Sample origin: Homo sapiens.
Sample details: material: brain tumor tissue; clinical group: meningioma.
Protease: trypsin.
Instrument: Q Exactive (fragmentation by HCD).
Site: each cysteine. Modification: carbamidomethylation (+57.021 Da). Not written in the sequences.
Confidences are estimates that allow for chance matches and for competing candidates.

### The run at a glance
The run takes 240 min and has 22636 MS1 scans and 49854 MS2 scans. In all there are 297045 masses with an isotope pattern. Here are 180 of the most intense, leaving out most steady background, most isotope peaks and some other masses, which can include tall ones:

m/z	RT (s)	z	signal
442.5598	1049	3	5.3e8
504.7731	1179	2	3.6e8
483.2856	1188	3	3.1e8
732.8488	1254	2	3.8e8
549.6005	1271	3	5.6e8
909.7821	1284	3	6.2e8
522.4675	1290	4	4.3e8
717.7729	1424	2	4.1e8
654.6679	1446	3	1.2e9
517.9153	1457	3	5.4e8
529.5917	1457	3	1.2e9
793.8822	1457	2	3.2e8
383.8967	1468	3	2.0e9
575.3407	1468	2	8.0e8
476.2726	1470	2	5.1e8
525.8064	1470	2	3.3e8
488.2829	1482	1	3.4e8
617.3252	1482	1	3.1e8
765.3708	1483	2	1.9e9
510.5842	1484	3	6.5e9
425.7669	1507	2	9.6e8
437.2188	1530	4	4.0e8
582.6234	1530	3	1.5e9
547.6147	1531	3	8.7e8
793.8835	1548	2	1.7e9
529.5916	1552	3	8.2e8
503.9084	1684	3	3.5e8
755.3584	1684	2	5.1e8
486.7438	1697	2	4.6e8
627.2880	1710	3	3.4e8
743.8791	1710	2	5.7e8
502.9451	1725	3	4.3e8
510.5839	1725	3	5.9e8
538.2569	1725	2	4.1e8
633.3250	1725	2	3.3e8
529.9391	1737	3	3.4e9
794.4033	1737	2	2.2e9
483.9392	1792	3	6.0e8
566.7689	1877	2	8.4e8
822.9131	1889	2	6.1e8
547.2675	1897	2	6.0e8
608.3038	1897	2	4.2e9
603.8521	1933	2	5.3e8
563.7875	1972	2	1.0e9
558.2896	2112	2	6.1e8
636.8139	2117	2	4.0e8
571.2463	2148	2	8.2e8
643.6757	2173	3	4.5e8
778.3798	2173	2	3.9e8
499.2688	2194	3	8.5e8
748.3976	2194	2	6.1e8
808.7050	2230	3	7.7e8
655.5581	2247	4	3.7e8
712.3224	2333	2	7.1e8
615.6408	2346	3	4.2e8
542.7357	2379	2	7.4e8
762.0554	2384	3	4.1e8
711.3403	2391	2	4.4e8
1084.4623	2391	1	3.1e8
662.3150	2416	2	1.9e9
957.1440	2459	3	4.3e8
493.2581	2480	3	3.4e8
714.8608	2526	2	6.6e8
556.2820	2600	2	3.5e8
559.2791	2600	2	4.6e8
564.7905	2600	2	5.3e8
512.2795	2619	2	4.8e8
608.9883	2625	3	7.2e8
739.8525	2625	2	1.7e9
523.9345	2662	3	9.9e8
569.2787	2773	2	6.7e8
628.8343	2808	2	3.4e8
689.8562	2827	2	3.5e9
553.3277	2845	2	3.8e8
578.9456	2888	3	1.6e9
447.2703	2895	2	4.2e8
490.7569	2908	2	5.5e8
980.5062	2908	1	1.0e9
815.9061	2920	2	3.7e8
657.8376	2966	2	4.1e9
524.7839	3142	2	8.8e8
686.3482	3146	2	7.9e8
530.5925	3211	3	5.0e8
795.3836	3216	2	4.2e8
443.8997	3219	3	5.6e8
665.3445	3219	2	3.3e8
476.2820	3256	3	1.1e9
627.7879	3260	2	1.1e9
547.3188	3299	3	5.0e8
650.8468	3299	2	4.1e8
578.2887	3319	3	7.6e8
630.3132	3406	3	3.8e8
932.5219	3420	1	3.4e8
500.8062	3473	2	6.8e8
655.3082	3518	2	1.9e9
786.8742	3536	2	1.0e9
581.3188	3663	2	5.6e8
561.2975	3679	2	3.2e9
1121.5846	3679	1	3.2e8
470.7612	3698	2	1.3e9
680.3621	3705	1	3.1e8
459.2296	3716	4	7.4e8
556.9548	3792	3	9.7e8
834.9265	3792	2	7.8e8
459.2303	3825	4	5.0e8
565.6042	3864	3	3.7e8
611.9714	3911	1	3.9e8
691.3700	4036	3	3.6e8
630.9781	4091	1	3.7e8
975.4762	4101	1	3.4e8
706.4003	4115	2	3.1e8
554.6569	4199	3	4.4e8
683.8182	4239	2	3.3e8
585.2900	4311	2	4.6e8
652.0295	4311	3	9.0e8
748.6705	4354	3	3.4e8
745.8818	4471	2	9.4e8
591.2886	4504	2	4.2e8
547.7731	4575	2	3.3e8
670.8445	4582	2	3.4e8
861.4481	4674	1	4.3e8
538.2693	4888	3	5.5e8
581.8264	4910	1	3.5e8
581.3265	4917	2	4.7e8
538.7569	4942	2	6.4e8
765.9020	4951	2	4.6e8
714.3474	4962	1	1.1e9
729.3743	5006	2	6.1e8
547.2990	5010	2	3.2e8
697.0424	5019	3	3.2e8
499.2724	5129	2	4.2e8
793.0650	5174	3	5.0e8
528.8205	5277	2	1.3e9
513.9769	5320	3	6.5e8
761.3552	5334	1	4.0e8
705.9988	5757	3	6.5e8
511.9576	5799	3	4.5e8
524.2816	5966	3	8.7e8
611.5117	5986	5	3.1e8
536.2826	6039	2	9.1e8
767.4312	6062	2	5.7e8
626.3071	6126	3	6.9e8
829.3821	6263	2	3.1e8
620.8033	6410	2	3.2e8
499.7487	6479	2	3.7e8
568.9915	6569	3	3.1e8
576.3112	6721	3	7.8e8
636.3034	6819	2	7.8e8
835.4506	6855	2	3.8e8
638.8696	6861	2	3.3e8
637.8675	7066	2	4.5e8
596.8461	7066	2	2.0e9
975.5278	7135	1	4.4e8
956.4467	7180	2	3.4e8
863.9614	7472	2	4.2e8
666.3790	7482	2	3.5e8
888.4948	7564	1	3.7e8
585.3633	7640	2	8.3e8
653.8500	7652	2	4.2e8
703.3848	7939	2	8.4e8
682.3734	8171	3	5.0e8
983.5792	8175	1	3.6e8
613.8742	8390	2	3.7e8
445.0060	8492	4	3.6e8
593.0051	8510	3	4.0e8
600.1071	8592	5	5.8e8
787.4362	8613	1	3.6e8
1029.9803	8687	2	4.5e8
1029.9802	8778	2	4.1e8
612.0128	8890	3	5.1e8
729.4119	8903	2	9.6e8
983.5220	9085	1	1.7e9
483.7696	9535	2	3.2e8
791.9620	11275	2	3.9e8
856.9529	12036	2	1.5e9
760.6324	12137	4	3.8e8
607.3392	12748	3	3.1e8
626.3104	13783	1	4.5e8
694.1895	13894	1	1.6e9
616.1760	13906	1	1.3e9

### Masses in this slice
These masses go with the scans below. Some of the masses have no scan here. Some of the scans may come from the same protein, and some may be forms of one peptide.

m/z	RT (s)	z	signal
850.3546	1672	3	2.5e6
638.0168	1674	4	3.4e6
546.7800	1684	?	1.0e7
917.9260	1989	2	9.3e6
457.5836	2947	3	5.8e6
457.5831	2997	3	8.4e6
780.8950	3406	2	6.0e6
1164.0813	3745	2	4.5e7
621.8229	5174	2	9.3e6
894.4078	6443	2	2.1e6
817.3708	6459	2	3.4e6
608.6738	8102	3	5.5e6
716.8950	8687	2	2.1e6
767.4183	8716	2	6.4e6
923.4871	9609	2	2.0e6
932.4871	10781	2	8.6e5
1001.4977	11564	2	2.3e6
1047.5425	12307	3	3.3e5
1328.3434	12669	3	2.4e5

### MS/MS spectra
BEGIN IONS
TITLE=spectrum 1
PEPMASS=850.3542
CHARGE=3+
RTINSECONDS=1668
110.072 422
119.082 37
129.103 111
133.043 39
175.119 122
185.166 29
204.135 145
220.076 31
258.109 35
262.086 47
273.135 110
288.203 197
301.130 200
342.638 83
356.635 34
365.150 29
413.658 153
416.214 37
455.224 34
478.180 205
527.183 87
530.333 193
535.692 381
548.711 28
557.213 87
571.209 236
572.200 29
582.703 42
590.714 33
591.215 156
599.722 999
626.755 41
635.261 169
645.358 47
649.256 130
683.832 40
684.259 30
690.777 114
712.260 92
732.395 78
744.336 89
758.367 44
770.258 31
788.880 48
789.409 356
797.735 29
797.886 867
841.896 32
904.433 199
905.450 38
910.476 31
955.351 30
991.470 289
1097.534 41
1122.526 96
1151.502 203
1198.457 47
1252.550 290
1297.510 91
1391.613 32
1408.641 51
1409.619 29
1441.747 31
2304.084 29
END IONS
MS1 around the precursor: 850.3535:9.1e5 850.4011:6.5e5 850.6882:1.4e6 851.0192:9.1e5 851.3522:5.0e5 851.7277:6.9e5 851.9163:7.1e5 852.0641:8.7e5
Proposed sequence: HYCNHNEDAGVTCSDGSDLELR, firm
Source protein: Scavenger receptor cysteine-rich type 1 protein M130 (CD163, Q86VB7)
Identified fragments: immonium H at 110.072, immonium C(cam) at 133.043, y1 at 175.119, internal TC at 262.086, a2 at 273.135, y2 at 288.203, b2 at 301.130, b5++ at 356.635, b6++ at 413.658, b7++ at 478.180, b8-NH3++ at 527.183, y4 at 530.333, b8++ at 535.692, b9++ at 571.209, b10-H2O++ at 590.714, b10-NH3++ at 591.215, b10++ at 599.722, y5 at 645.358, b11++ at 649.256, b12-H2O++ at 690.777, b5 at 712.260, y6 at 732.395, y7 at 789.409, y8 at 904.433, b7 at 955.351, y9 at 991.470, y10 at 1151.502, y11 at 1252.550, b11 at 1297.510, y13-NH3 at 1391.613, y13 at 1408.641

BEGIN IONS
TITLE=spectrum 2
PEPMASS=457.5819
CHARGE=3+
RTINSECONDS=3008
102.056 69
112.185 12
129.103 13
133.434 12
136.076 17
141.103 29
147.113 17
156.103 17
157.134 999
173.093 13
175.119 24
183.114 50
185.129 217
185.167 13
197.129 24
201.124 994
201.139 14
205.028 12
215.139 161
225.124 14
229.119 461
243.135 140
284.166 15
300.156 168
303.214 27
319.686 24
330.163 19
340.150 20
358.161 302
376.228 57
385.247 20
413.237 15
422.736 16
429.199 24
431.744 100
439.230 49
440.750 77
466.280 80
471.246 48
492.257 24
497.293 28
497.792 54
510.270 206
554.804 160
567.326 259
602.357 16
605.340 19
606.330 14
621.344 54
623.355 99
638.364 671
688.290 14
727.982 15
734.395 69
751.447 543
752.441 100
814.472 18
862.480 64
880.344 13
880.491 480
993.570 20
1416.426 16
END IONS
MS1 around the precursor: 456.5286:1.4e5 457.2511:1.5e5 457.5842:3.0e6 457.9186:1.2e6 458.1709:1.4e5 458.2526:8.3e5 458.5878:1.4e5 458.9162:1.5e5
Proposed sequence: no peptide assigned

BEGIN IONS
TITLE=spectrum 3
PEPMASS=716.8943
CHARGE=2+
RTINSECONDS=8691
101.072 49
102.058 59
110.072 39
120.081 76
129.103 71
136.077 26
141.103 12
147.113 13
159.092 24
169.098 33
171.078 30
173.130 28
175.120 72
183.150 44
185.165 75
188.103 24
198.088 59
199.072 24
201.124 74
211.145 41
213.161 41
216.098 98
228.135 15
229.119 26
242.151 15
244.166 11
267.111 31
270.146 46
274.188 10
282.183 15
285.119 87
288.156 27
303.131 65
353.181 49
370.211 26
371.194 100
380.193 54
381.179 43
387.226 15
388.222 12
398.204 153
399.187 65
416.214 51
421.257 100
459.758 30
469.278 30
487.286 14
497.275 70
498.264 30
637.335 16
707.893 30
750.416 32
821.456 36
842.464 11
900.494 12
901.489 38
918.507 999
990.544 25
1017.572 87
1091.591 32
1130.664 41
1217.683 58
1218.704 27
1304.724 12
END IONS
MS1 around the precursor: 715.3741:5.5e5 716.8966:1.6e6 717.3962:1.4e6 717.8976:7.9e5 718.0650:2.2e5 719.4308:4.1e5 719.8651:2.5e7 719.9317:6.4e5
Proposed sequence: QSSLVPALTDFVR, firm
Source protein: Protein CutA (CUTA, O60888)
Identified fragments: a1 at 101.072, immonium F at 120.081, internal PA-CO at 141.103, internal PA at 169.098, internal SL-CO at 173.130, y1 at 175.120, internal LV-CO at 185.165, a2 at 188.103, b2-H2O at 198.088, b2-NH3 at 199.072, internal SL at 201.124, internal LV at 213.161, b2 at 216.098, internal SSL-H2O at 270.146, y2 at 274.188, internal PAL at 282.183, b3-H2O at 285.119, internal SSL at 288.156, b3 at 303.131, internal SSLV at 387.226, a4 at 388.222, b4-H2O at 398.204, b4-NH3 at 399.187, b4 at 416.214, y3 at 421.257, y8++ at 459.758, b5-H2O at 497.275, y5 at 637.335, parent-H2O++ at 707.893, y6 at 750.416, y7 at 821.456, y8-H2O at 900.494, y8-NH3 at 901.489, y8 at 918.507, y9 at 1017.572, y10 at 1130.664, y11 at 1217.683, y12 at 1304.724

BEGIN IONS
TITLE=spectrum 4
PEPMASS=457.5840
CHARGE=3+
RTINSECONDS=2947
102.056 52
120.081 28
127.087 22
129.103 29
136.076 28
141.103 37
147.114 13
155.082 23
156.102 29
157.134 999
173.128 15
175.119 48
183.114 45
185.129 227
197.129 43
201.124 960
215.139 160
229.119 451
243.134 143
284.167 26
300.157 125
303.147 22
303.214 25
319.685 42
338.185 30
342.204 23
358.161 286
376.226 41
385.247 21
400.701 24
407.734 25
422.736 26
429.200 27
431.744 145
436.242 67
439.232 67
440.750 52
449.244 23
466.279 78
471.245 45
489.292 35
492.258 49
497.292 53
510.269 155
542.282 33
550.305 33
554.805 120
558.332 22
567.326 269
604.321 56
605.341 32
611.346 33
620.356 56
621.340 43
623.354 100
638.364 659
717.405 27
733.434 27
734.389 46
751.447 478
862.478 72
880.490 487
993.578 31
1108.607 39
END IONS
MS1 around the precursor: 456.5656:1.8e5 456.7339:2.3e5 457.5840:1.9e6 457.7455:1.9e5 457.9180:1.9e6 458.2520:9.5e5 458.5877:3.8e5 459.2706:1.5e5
Proposed sequence: FKPPPALECRR, fair
Source protein: Rho-associated protein kinase 1 (ROCK1, Q13464) (or a close relative), if the peptide is right
Identified fragments: immonium E at 102.056, immonium F at 120.081, y1 at 175.119, b5++ at 284.167, b6++ at 319.685, b7++ at 376.226, b8-H2O++ at 431.744, b8++ at 440.750, b5-NH3 at 550.305, b5 at 567.326, b6-H2O at 620.356, b6-NH3 at 621.340, b6 at 638.364, b7-H2O at 733.434, b7 at 751.447, b8-H2O at 862.478, b8 at 880.490

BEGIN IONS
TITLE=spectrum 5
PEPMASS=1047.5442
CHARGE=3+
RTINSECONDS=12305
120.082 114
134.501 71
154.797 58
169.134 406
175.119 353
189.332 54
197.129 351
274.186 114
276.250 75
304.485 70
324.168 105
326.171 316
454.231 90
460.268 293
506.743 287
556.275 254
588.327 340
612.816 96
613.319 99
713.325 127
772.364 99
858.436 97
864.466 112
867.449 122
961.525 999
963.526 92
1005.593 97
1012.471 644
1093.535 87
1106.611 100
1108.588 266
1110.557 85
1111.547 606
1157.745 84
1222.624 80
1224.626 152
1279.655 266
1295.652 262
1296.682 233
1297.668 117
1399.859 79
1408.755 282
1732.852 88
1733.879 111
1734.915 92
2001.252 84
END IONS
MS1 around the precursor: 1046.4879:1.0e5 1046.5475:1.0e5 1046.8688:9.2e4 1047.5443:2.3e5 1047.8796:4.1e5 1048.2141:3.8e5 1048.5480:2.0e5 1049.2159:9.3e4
Proposed sequence: SVHPYEVAEVIALPVEQGNFPYLQWVR, firm
Source protein: Protein CutA (CUTA, O60888)
Identified fragments: immonium F at 120.082, internal PV-CO at 169.134, y1 at 175.119, internal PV at 197.129, y2 at 274.186, b3 at 324.168, internal PVE at 326.171, internal PVEQ at 454.231, y3 at 460.268, b9++ at 506.743, b10++ at 556.275, y4 at 588.327, b11++ at 612.816, b11++ isotope at 613.319, b6 at 713.325, y14-NH3++ at 858.436, y6 at 864.466, b16++ at 867.449, y7 at 961.525, b9 at 1012.471, b10-H2O at 1093.535, y8 at 1108.588, b10 at 1111.547, y9 at 1222.624, b11 at 1224.626, y10 at 1279.655, b12 at 1295.652, b13 at 1408.755, y14 at 1732.852, b16 at 1733.879

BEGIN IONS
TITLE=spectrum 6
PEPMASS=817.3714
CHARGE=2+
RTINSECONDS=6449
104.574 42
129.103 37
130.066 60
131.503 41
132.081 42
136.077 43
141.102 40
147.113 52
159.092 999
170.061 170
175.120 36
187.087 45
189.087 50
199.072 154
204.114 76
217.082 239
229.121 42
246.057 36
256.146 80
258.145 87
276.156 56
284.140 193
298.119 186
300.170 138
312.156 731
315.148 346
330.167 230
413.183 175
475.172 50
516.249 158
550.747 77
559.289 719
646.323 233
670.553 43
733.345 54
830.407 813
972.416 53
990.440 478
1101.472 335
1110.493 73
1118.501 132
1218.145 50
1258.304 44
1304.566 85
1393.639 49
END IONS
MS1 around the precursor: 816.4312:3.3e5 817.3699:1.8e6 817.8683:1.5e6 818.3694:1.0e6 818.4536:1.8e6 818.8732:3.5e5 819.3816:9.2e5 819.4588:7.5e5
Proposed sequence: DTLWQCPSSPWEK, firm
Source protein: Scavenger receptor cysteine-rich type 1 protein M130 (CD163, Q86VB7)
Identified fragments: y1-H2O at 129.103, y1 at 147.113, immonium W at 159.092, a2 at 189.087, b2-H2O at 199.072, b2 at 217.082, internal PW-CO at 256.146, y2-H2O at 258.145, y2 at 276.156, internal PW at 284.140, internal LW at 300.170, b3-H2O at 312.156, internal WQ at 315.148, b3 at 330.167, internal PWE at 413.183, b4 at 516.249, y9-H2O++ at 550.747, y4 at 559.289, y5 at 646.323, y6 at 733.345, y7 at 830.407, y8-H2O at 972.416, y8 at 990.440, y9-NH3 at 1101.472, y9 at 1118.501, y10 at 1304.566

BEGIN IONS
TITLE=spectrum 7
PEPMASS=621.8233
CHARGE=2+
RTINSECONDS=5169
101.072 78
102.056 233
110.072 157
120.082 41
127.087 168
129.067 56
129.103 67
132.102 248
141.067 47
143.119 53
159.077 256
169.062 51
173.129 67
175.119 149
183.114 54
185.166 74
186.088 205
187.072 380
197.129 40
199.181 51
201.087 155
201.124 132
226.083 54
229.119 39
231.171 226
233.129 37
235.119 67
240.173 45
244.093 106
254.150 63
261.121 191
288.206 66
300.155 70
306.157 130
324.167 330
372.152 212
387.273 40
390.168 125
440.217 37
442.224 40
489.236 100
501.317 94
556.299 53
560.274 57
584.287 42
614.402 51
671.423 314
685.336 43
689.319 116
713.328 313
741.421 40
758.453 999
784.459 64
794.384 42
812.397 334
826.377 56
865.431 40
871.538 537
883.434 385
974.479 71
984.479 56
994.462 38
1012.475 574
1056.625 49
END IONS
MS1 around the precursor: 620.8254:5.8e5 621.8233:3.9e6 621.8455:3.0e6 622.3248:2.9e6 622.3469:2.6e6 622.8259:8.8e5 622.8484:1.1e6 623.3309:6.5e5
Relative to scan 5, the neutral mass is about 1897.98 Da lighter. The peaks in common include scan 5's b3, b6 and b9.
Proposed sequence: SVHPYEVAEVI, firm
Source protein: Protein CutA (CUTA, O60888)
Identified fragments: immonium E at 102.056, immonium H at 110.072, y1 at 132.102, y2 at 231.171, internal EVA at 300.155, b3-H2O at 306.157, b3 at 324.167, internal PYE at 390.168, b8++ at 442.224, internal PYEV at 489.236, internal PYEVA at 560.274, b5 at 584.287, a6 at 685.336, internal PYEVAE at 689.319, b6 at 713.328, b7-H2O at 794.384, b7 at 812.397, b8-H2O at 865.431, b8 at 883.434, a9 at 984.479, b9-H2O at 994.462, b9 at 1012.475

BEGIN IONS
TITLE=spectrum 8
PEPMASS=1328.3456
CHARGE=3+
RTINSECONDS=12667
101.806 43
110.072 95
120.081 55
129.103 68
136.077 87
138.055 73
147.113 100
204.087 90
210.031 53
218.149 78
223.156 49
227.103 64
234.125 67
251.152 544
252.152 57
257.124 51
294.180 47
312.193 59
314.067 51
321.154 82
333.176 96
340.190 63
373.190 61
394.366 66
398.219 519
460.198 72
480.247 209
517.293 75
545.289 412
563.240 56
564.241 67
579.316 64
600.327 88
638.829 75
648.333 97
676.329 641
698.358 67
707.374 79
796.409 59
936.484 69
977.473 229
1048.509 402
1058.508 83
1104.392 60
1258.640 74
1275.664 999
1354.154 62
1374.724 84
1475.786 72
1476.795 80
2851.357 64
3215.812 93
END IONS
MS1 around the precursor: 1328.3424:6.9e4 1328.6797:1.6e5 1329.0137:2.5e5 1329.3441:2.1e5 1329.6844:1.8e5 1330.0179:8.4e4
Proposed sequence: LHFFMPGFAPLTSRGSQQYRALTVPELTQQVFDAK picked at isotope +2, speculative; or LHFFMPGFAPLTSRGSQ[Deamidated]QYRALTVPELTQQVFDAK picked at isotope +1, speculative; or LHFFMPGFAPLTSRGSQQ[Deamidated]YRALTVPELTQQVFDAK picked at isotope +1, speculative
Either deamidation, or the instrument picked a heavier isotope.
Source protein: Tubulin beta chain (TUBB, P07437)
Identified fragments for the leading candidate: immonium H at 110.072, immonium F at 120.081, y1-H2O at 129.103, immonium Y at 136.077, y1 at 147.113, y2 at 218.149, a2 at 223.156, internal PE at 227.103, b2 at 251.152, internal QQ at 257.124, internal PLT-H2O at 294.180, internal PLT at 312.193, y3 at 333.176, internal PEL at 340.190, internal PGFA at 373.190, b3 at 398.219, y4 at 480.247, a4 at 517.293, b4 at 545.289, y5 at 579.316, a5 at 648.333, b5 at 676.329, y6 at 707.374, y8 at 936.484, b8 at 977.473, b9 at 1048.509, b11 at 1258.640, y11 at 1275.664, y12 at 1374.724, y13 at 1475.786, y13 isotope at 1476.795

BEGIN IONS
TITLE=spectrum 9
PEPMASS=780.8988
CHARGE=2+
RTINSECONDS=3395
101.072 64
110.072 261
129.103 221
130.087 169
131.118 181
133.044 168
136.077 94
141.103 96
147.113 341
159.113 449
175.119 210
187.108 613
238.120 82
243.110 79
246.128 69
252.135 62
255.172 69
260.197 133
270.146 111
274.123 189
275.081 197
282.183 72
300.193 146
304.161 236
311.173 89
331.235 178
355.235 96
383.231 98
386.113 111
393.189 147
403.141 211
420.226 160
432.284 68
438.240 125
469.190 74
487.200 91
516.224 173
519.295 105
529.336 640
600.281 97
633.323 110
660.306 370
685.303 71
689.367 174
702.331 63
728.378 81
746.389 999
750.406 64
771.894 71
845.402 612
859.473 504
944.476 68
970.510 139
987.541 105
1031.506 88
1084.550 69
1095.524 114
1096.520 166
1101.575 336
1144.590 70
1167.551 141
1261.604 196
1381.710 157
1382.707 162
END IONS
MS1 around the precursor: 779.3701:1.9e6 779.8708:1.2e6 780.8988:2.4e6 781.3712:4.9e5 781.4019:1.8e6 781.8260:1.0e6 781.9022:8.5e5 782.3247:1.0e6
Proposed sequence: SVICNQLGCPTAIK, firm
Source protein: Scavenger receptor cysteine-rich type 1 protein M130 (CD163, Q86VB7)
Identified fragments: immonium Q at 101.072, y1-H2O at 129.103, y1-NH3 at 130.087, immonium C(cam) at 133.044, y1 at 147.113, a2 at 159.113, b2 at 187.108, internal NQ at 243.110, internal IC-CO at 246.128, internal PTA-H2O at 252.135, y2 at 260.197, internal PTA at 270.146, internal IC at 274.123, internal CN at 275.081, b3-H2O at 282.183, b3 at 300.193, y3 at 331.235, internal PTAI at 383.231, internal CNQ at 403.141, y4 at 432.284, internal ICNQ at 516.224, y5 at 529.336, b6-NH3 at 685.303, y6 at 689.367, b6 at 702.331, y7-H2O at 728.378, y7 at 746.389, parent-H2O++ at 771.894, y8 at 859.473, y9-NH3 at 970.510, y10-NH3 at 1084.550, y10 at 1101.575, y11 at 1261.604

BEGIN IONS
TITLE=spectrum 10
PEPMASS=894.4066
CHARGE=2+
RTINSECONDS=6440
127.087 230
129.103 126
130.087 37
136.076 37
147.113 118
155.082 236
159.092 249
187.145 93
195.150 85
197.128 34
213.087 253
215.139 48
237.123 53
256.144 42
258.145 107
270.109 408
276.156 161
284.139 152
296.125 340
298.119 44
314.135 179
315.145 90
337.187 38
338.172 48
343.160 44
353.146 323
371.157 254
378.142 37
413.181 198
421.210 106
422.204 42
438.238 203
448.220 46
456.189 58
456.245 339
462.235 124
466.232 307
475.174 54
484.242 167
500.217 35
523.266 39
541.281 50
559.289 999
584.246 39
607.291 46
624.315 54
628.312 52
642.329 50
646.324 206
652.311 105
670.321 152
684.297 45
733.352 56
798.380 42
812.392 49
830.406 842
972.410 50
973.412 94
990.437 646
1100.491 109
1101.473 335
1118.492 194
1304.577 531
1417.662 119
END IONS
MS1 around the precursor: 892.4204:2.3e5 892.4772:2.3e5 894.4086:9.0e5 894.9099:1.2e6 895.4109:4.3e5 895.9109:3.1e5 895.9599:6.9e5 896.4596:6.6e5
Against scan 6, the neutral mass is about 154.07 Da heavier. Recurring here: that scan's y2, y4, y5, y6, y7, y8, y9 and y10. Moved by the same mass: scan 6's b2 to 371.157 (b4 here), b3 to 484.242 (b5 here), b4 to 670.321 (b6 here).
Proposed sequence: GPDTLWQCPSSPWEK, firm
Source protein: Scavenger receptor cysteine-rich type 1 protein M130 (CD163, Q86VB7)
Identified fragments: a2 at 127.087, y1-H2O at 129.103, y1-NH3 at 130.087, y1 at 147.113, b2 at 155.082, immonium W at 159.092, internal TL-CO at 187.145, internal TL-H2O at 197.128, internal PD at 213.087, internal TL at 215.139, internal PW-CO at 256.144, y2-H2O at 258.145, b3 at 270.109, y2 at 276.156, internal PW at 284.139, internal PDT-H2O at 296.125, internal PDT at 314.135, internal WQ at 315.145, a4 at 343.160, b4-H2O at 353.146, b4 at 371.157, internal PWE at 413.181, a5 at 456.245, y3 at 462.235, b5-H2O at 466.232, internal WQC at 475.174, b5 at 484.242, internal SPWE at 500.217, y4-H2O at 541.281, y4 at 559.289, y5-H2O at 628.312, a6 at 642.329, y5 at 646.324, b6-H2O at 652.311, b6 at 670.321, internal PSSPWE at 684.297, y6 at 733.352, b7 at 798.380, y7-H2O at 812.392, y7 at 830.406, y8-NH3 at 973.412, y8 at 990.437, y9-H2O at 1100.491, y9-NH3 at 1101.473, y9 at 1118.492, y10 at 1304.577, y11 at 1417.662

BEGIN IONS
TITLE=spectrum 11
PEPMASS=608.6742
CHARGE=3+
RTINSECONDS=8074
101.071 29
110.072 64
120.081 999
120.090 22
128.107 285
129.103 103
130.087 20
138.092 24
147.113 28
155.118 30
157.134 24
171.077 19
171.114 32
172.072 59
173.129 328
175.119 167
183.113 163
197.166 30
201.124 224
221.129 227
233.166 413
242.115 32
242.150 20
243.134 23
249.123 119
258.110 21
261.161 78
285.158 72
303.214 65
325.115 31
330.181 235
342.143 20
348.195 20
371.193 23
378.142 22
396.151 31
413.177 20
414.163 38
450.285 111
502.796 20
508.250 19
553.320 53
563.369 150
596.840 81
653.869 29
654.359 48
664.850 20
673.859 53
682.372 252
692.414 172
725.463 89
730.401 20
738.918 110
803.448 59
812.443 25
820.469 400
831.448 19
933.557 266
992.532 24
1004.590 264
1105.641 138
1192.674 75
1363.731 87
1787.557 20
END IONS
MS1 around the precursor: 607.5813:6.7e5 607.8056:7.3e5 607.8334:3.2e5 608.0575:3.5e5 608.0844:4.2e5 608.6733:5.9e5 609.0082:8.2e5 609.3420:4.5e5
Proposed sequence: VTFIGNSTAIQELFKR, firm
Source protein: Tubulin beta chain (TUBB, P07437)
Identified fragments: immonium Q at 101.071, immonium F at 120.081, internal IG at 171.114, internal GN at 172.072, a2 at 173.129, y1 at 175.119, b2-H2O at 183.113, b2 at 201.124, internal TF-CO at 221.129, internal FI-CO at 233.166, internal IQ at 242.150, internal EL at 243.134, internal TF at 249.123, internal QE at 258.110, internal FI at 261.161, internal IGN at 285.158, y2 at 303.214, b3-H2O at 330.181, b3 at 348.195, internal IQE at 371.193, y3 at 450.285, y8++ at 502.796, y9++ at 553.320, y4 at 563.369, y10++ at 596.840, y11++ at 653.869, y12-NH3++ at 673.859, y12++ at 682.372, y5 at 692.414, y13-NH3++ at 730.401, y13++ at 738.918, y6-NH3 at 803.448, y14++ at 812.443, y6 at 820.469, y7 at 933.557, y8 at 1004.590, y9 at 1105.641, y10 at 1192.674, y12 at 1363.731

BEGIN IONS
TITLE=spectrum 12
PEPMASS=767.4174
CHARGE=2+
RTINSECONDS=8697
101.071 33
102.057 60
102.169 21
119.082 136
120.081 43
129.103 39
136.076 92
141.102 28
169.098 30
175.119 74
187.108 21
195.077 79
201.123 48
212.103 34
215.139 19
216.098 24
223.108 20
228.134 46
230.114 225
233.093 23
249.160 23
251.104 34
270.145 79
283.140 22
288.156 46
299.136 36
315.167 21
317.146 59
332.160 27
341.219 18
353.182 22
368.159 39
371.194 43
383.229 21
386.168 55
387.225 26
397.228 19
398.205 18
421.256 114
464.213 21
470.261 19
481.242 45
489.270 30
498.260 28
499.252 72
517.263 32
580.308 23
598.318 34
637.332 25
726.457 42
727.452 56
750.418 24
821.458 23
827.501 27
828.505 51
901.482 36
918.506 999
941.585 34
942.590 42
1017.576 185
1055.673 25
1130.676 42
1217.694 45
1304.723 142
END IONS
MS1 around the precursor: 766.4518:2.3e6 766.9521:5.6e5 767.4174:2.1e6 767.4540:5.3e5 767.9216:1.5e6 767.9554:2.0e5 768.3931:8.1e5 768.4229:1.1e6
Relative to scan 3, the neutral mass is about 101.05 Da heavier. Shared peaks include scan 3's y3, y5, y6, y7, y8, y9, y11 and y12. Moved by the same mass: that scan's b2 to 317.146 (b3 here), b4 to 517.263 (b5 here).
Proposed sequence: TQSSLVPALTDFVR, firm
Source protein: Protein CutA (CUTA, O60888)
Identified fragments: immonium Q at 101.071, immonium F at 120.081, internal PA-CO at 141.102, internal PA at 169.098, y1 at 175.119, internal SL at 201.123, b2-H2O at 212.103, internal LT at 215.139, internal QS at 216.098, b2 at 230.114, internal SSL-H2O at 270.145, internal SSL at 288.156, b3-H2O at 299.136, b3 at 317.146, internal PALT at 383.229, b4-H2O at 386.168, internal SSLV at 387.225, y3 at 421.256, a5 at 489.270, internal PALTD at 498.260, b5-H2O at 499.252, b5 at 517.263, b6-H2O at 598.318, y5 at 637.332, y6 at 750.418, y7 at 821.458, y8-NH3 at 901.482, y8 at 918.506, y9 at 1017.576, y11 at 1217.694, y12 at 1304.723

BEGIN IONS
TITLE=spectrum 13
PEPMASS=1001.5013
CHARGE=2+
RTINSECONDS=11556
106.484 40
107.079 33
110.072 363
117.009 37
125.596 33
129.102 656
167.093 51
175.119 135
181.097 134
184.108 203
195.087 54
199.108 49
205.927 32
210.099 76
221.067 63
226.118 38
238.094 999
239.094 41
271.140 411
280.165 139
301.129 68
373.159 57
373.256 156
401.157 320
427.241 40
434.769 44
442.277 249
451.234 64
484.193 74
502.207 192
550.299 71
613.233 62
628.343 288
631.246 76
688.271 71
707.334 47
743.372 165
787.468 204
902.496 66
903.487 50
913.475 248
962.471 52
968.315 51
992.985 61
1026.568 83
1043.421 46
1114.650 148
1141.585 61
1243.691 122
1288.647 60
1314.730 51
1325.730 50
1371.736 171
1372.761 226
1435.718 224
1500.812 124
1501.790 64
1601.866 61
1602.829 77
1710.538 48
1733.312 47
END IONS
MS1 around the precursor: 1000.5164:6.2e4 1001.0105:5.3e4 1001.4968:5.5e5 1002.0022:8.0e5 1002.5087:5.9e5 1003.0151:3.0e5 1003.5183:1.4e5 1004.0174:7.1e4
Proposed sequence: [Carbamyl]-GHYTEGAELVDSVLDVVR, good
Source protein: Tubulin beta chain (TUBB, P07437) (or a close relative)
Identified fragments: immonium H at 110.072, y1 at 175.119, a2 at 210.099, b2 at 238.094, internal HY at 301.129, a3 at 373.159, y3 at 373.256, b3 at 401.157, b4-H2O at 484.193, b4 at 502.207, b5-H2O at 613.233, b5 at 631.246, b6 at 688.271, y7 at 787.468, y8 at 902.496, parent-NH3++ at 992.985, y10 at 1114.650, y11 at 1243.691, y12 at 1314.730

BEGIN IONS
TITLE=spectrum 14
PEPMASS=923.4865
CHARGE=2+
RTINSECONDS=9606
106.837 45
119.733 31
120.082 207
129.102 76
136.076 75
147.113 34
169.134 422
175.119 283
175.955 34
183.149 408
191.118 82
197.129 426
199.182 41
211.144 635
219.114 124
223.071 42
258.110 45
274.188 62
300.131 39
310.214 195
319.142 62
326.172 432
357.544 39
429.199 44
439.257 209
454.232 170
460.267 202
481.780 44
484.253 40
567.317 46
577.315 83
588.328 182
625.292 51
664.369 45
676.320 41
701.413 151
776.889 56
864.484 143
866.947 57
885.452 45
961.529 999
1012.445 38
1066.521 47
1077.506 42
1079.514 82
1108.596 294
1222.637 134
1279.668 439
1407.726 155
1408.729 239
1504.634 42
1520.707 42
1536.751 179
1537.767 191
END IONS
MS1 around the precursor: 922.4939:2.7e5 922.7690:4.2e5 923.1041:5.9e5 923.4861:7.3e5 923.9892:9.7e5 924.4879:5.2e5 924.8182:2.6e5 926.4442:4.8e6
Relative to scan 5, this peptide measures about 1294.65 Da lighter. The peaks in common include that scan's y2, y3, y4, y6, y7, y8, y9 and y10.
Proposed sequence: LPVEQGNFPYLQWVR, firm
Source protein: Protein CutA (CUTA, O60888)
Identified fragments: immonium F at 120.082, immonium Y at 136.076, internal PV-CO at 169.134, y1 at 175.119, a2 at 183.149, internal PV at 197.129, b2 at 211.144, internal EQ at 258.110, y2 at 274.188, internal QGN at 300.131, b3 at 310.214, internal GNF at 319.142, internal PVE at 326.172, b4 at 439.257, internal PVEQ at 454.232, y3 at 460.267, b5 at 567.317, y4 at 588.328, y5 at 701.413, y6 at 864.484, y14++ at 866.947, b8 at 885.452, y7 at 961.529, y8 at 1108.596, y9 at 1222.637, y10 at 1279.668, y11 at 1407.726, y11 isotope at 1408.729, y12 at 1536.751, y12 isotope at 1537.767

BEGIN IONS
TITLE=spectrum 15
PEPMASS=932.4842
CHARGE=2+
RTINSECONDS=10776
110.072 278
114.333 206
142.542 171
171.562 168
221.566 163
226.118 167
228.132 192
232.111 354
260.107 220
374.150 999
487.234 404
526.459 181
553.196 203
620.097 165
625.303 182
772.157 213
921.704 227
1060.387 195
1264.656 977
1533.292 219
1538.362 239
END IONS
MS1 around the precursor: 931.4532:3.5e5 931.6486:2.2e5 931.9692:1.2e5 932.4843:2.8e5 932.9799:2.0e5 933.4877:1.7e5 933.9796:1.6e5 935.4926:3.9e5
Proposed sequence: CVNLIPQITSIYEWK, good
Source protein: Protein CutA (CUTA, O60888)
Identified fragments: internal PQ at 226.118, a2 at 232.111, b2 at 260.107, b3 at 374.150, b4 at 487.234, y4 at 625.303, y10 at 1264.656

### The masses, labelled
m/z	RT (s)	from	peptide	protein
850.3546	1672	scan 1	HYCNHNEDAGVTCSDGSDLELR	CD163
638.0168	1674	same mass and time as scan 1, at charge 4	HYCNHNEDAGVTCSDGSDLELR	CD163
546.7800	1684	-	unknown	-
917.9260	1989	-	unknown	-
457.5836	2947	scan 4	FKPPPALECRR (uncertain)	ROCK1 (or a close relative), if the peptide is right
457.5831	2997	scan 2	unknown	-
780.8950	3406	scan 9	SVICNQLGCPTAIK	CD163
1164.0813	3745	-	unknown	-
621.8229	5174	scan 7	SVHPYEVAEVI	CUTA
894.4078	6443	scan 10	GPDTLWQCPSSPWEK	CD163
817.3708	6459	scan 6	DTLWQCPSSPWEK	CD163
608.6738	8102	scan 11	VTFIGNSTAIQELFKR	TUBB
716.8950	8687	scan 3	QSSLVPALTDFVR	CUTA
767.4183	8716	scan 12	TQSSLVPALTDFVR	CUTA
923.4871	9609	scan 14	LPVEQGNFPYLQWVR	CUTA
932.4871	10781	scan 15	CVNLIPQITSIYEWK	CUTA
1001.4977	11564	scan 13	[Carbamyl]-GHYTEGAELVDSVLDVVR	TUBB (or a close relative)
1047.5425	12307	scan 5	SVHPYEVAEVIALPVEQGNFPYLQWVR	CUTA
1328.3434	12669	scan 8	LHFFMPGFAPLTSRGSQQYRALTVPELTQQVFDAK picked at isotope +2 (uncertain)	TUBB

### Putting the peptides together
- Scans 1, 6, 9 and 10: 4 peptides of Scavenger receptor cysteine-rich type 1 protein M130 (CD163, Q86VB7). These scans cover residues 86-99, 353-374 and 898-912 of its 1156 residues.
- Scans 3, 5, 7, 12, 14 and 15: 6 peptides of Protein CutA (CUTA, O60888). These scans cover residues 96-110 and 125-165 of its 179 residues.
- Scans 8, 11 and 13: 3 peptides of Tubulin beta chain (TUBB, P07437). These scans cover residues 104-121, 263-297 and 365-380 of its 444 residues. 1 of the peptides could also come from a close relative.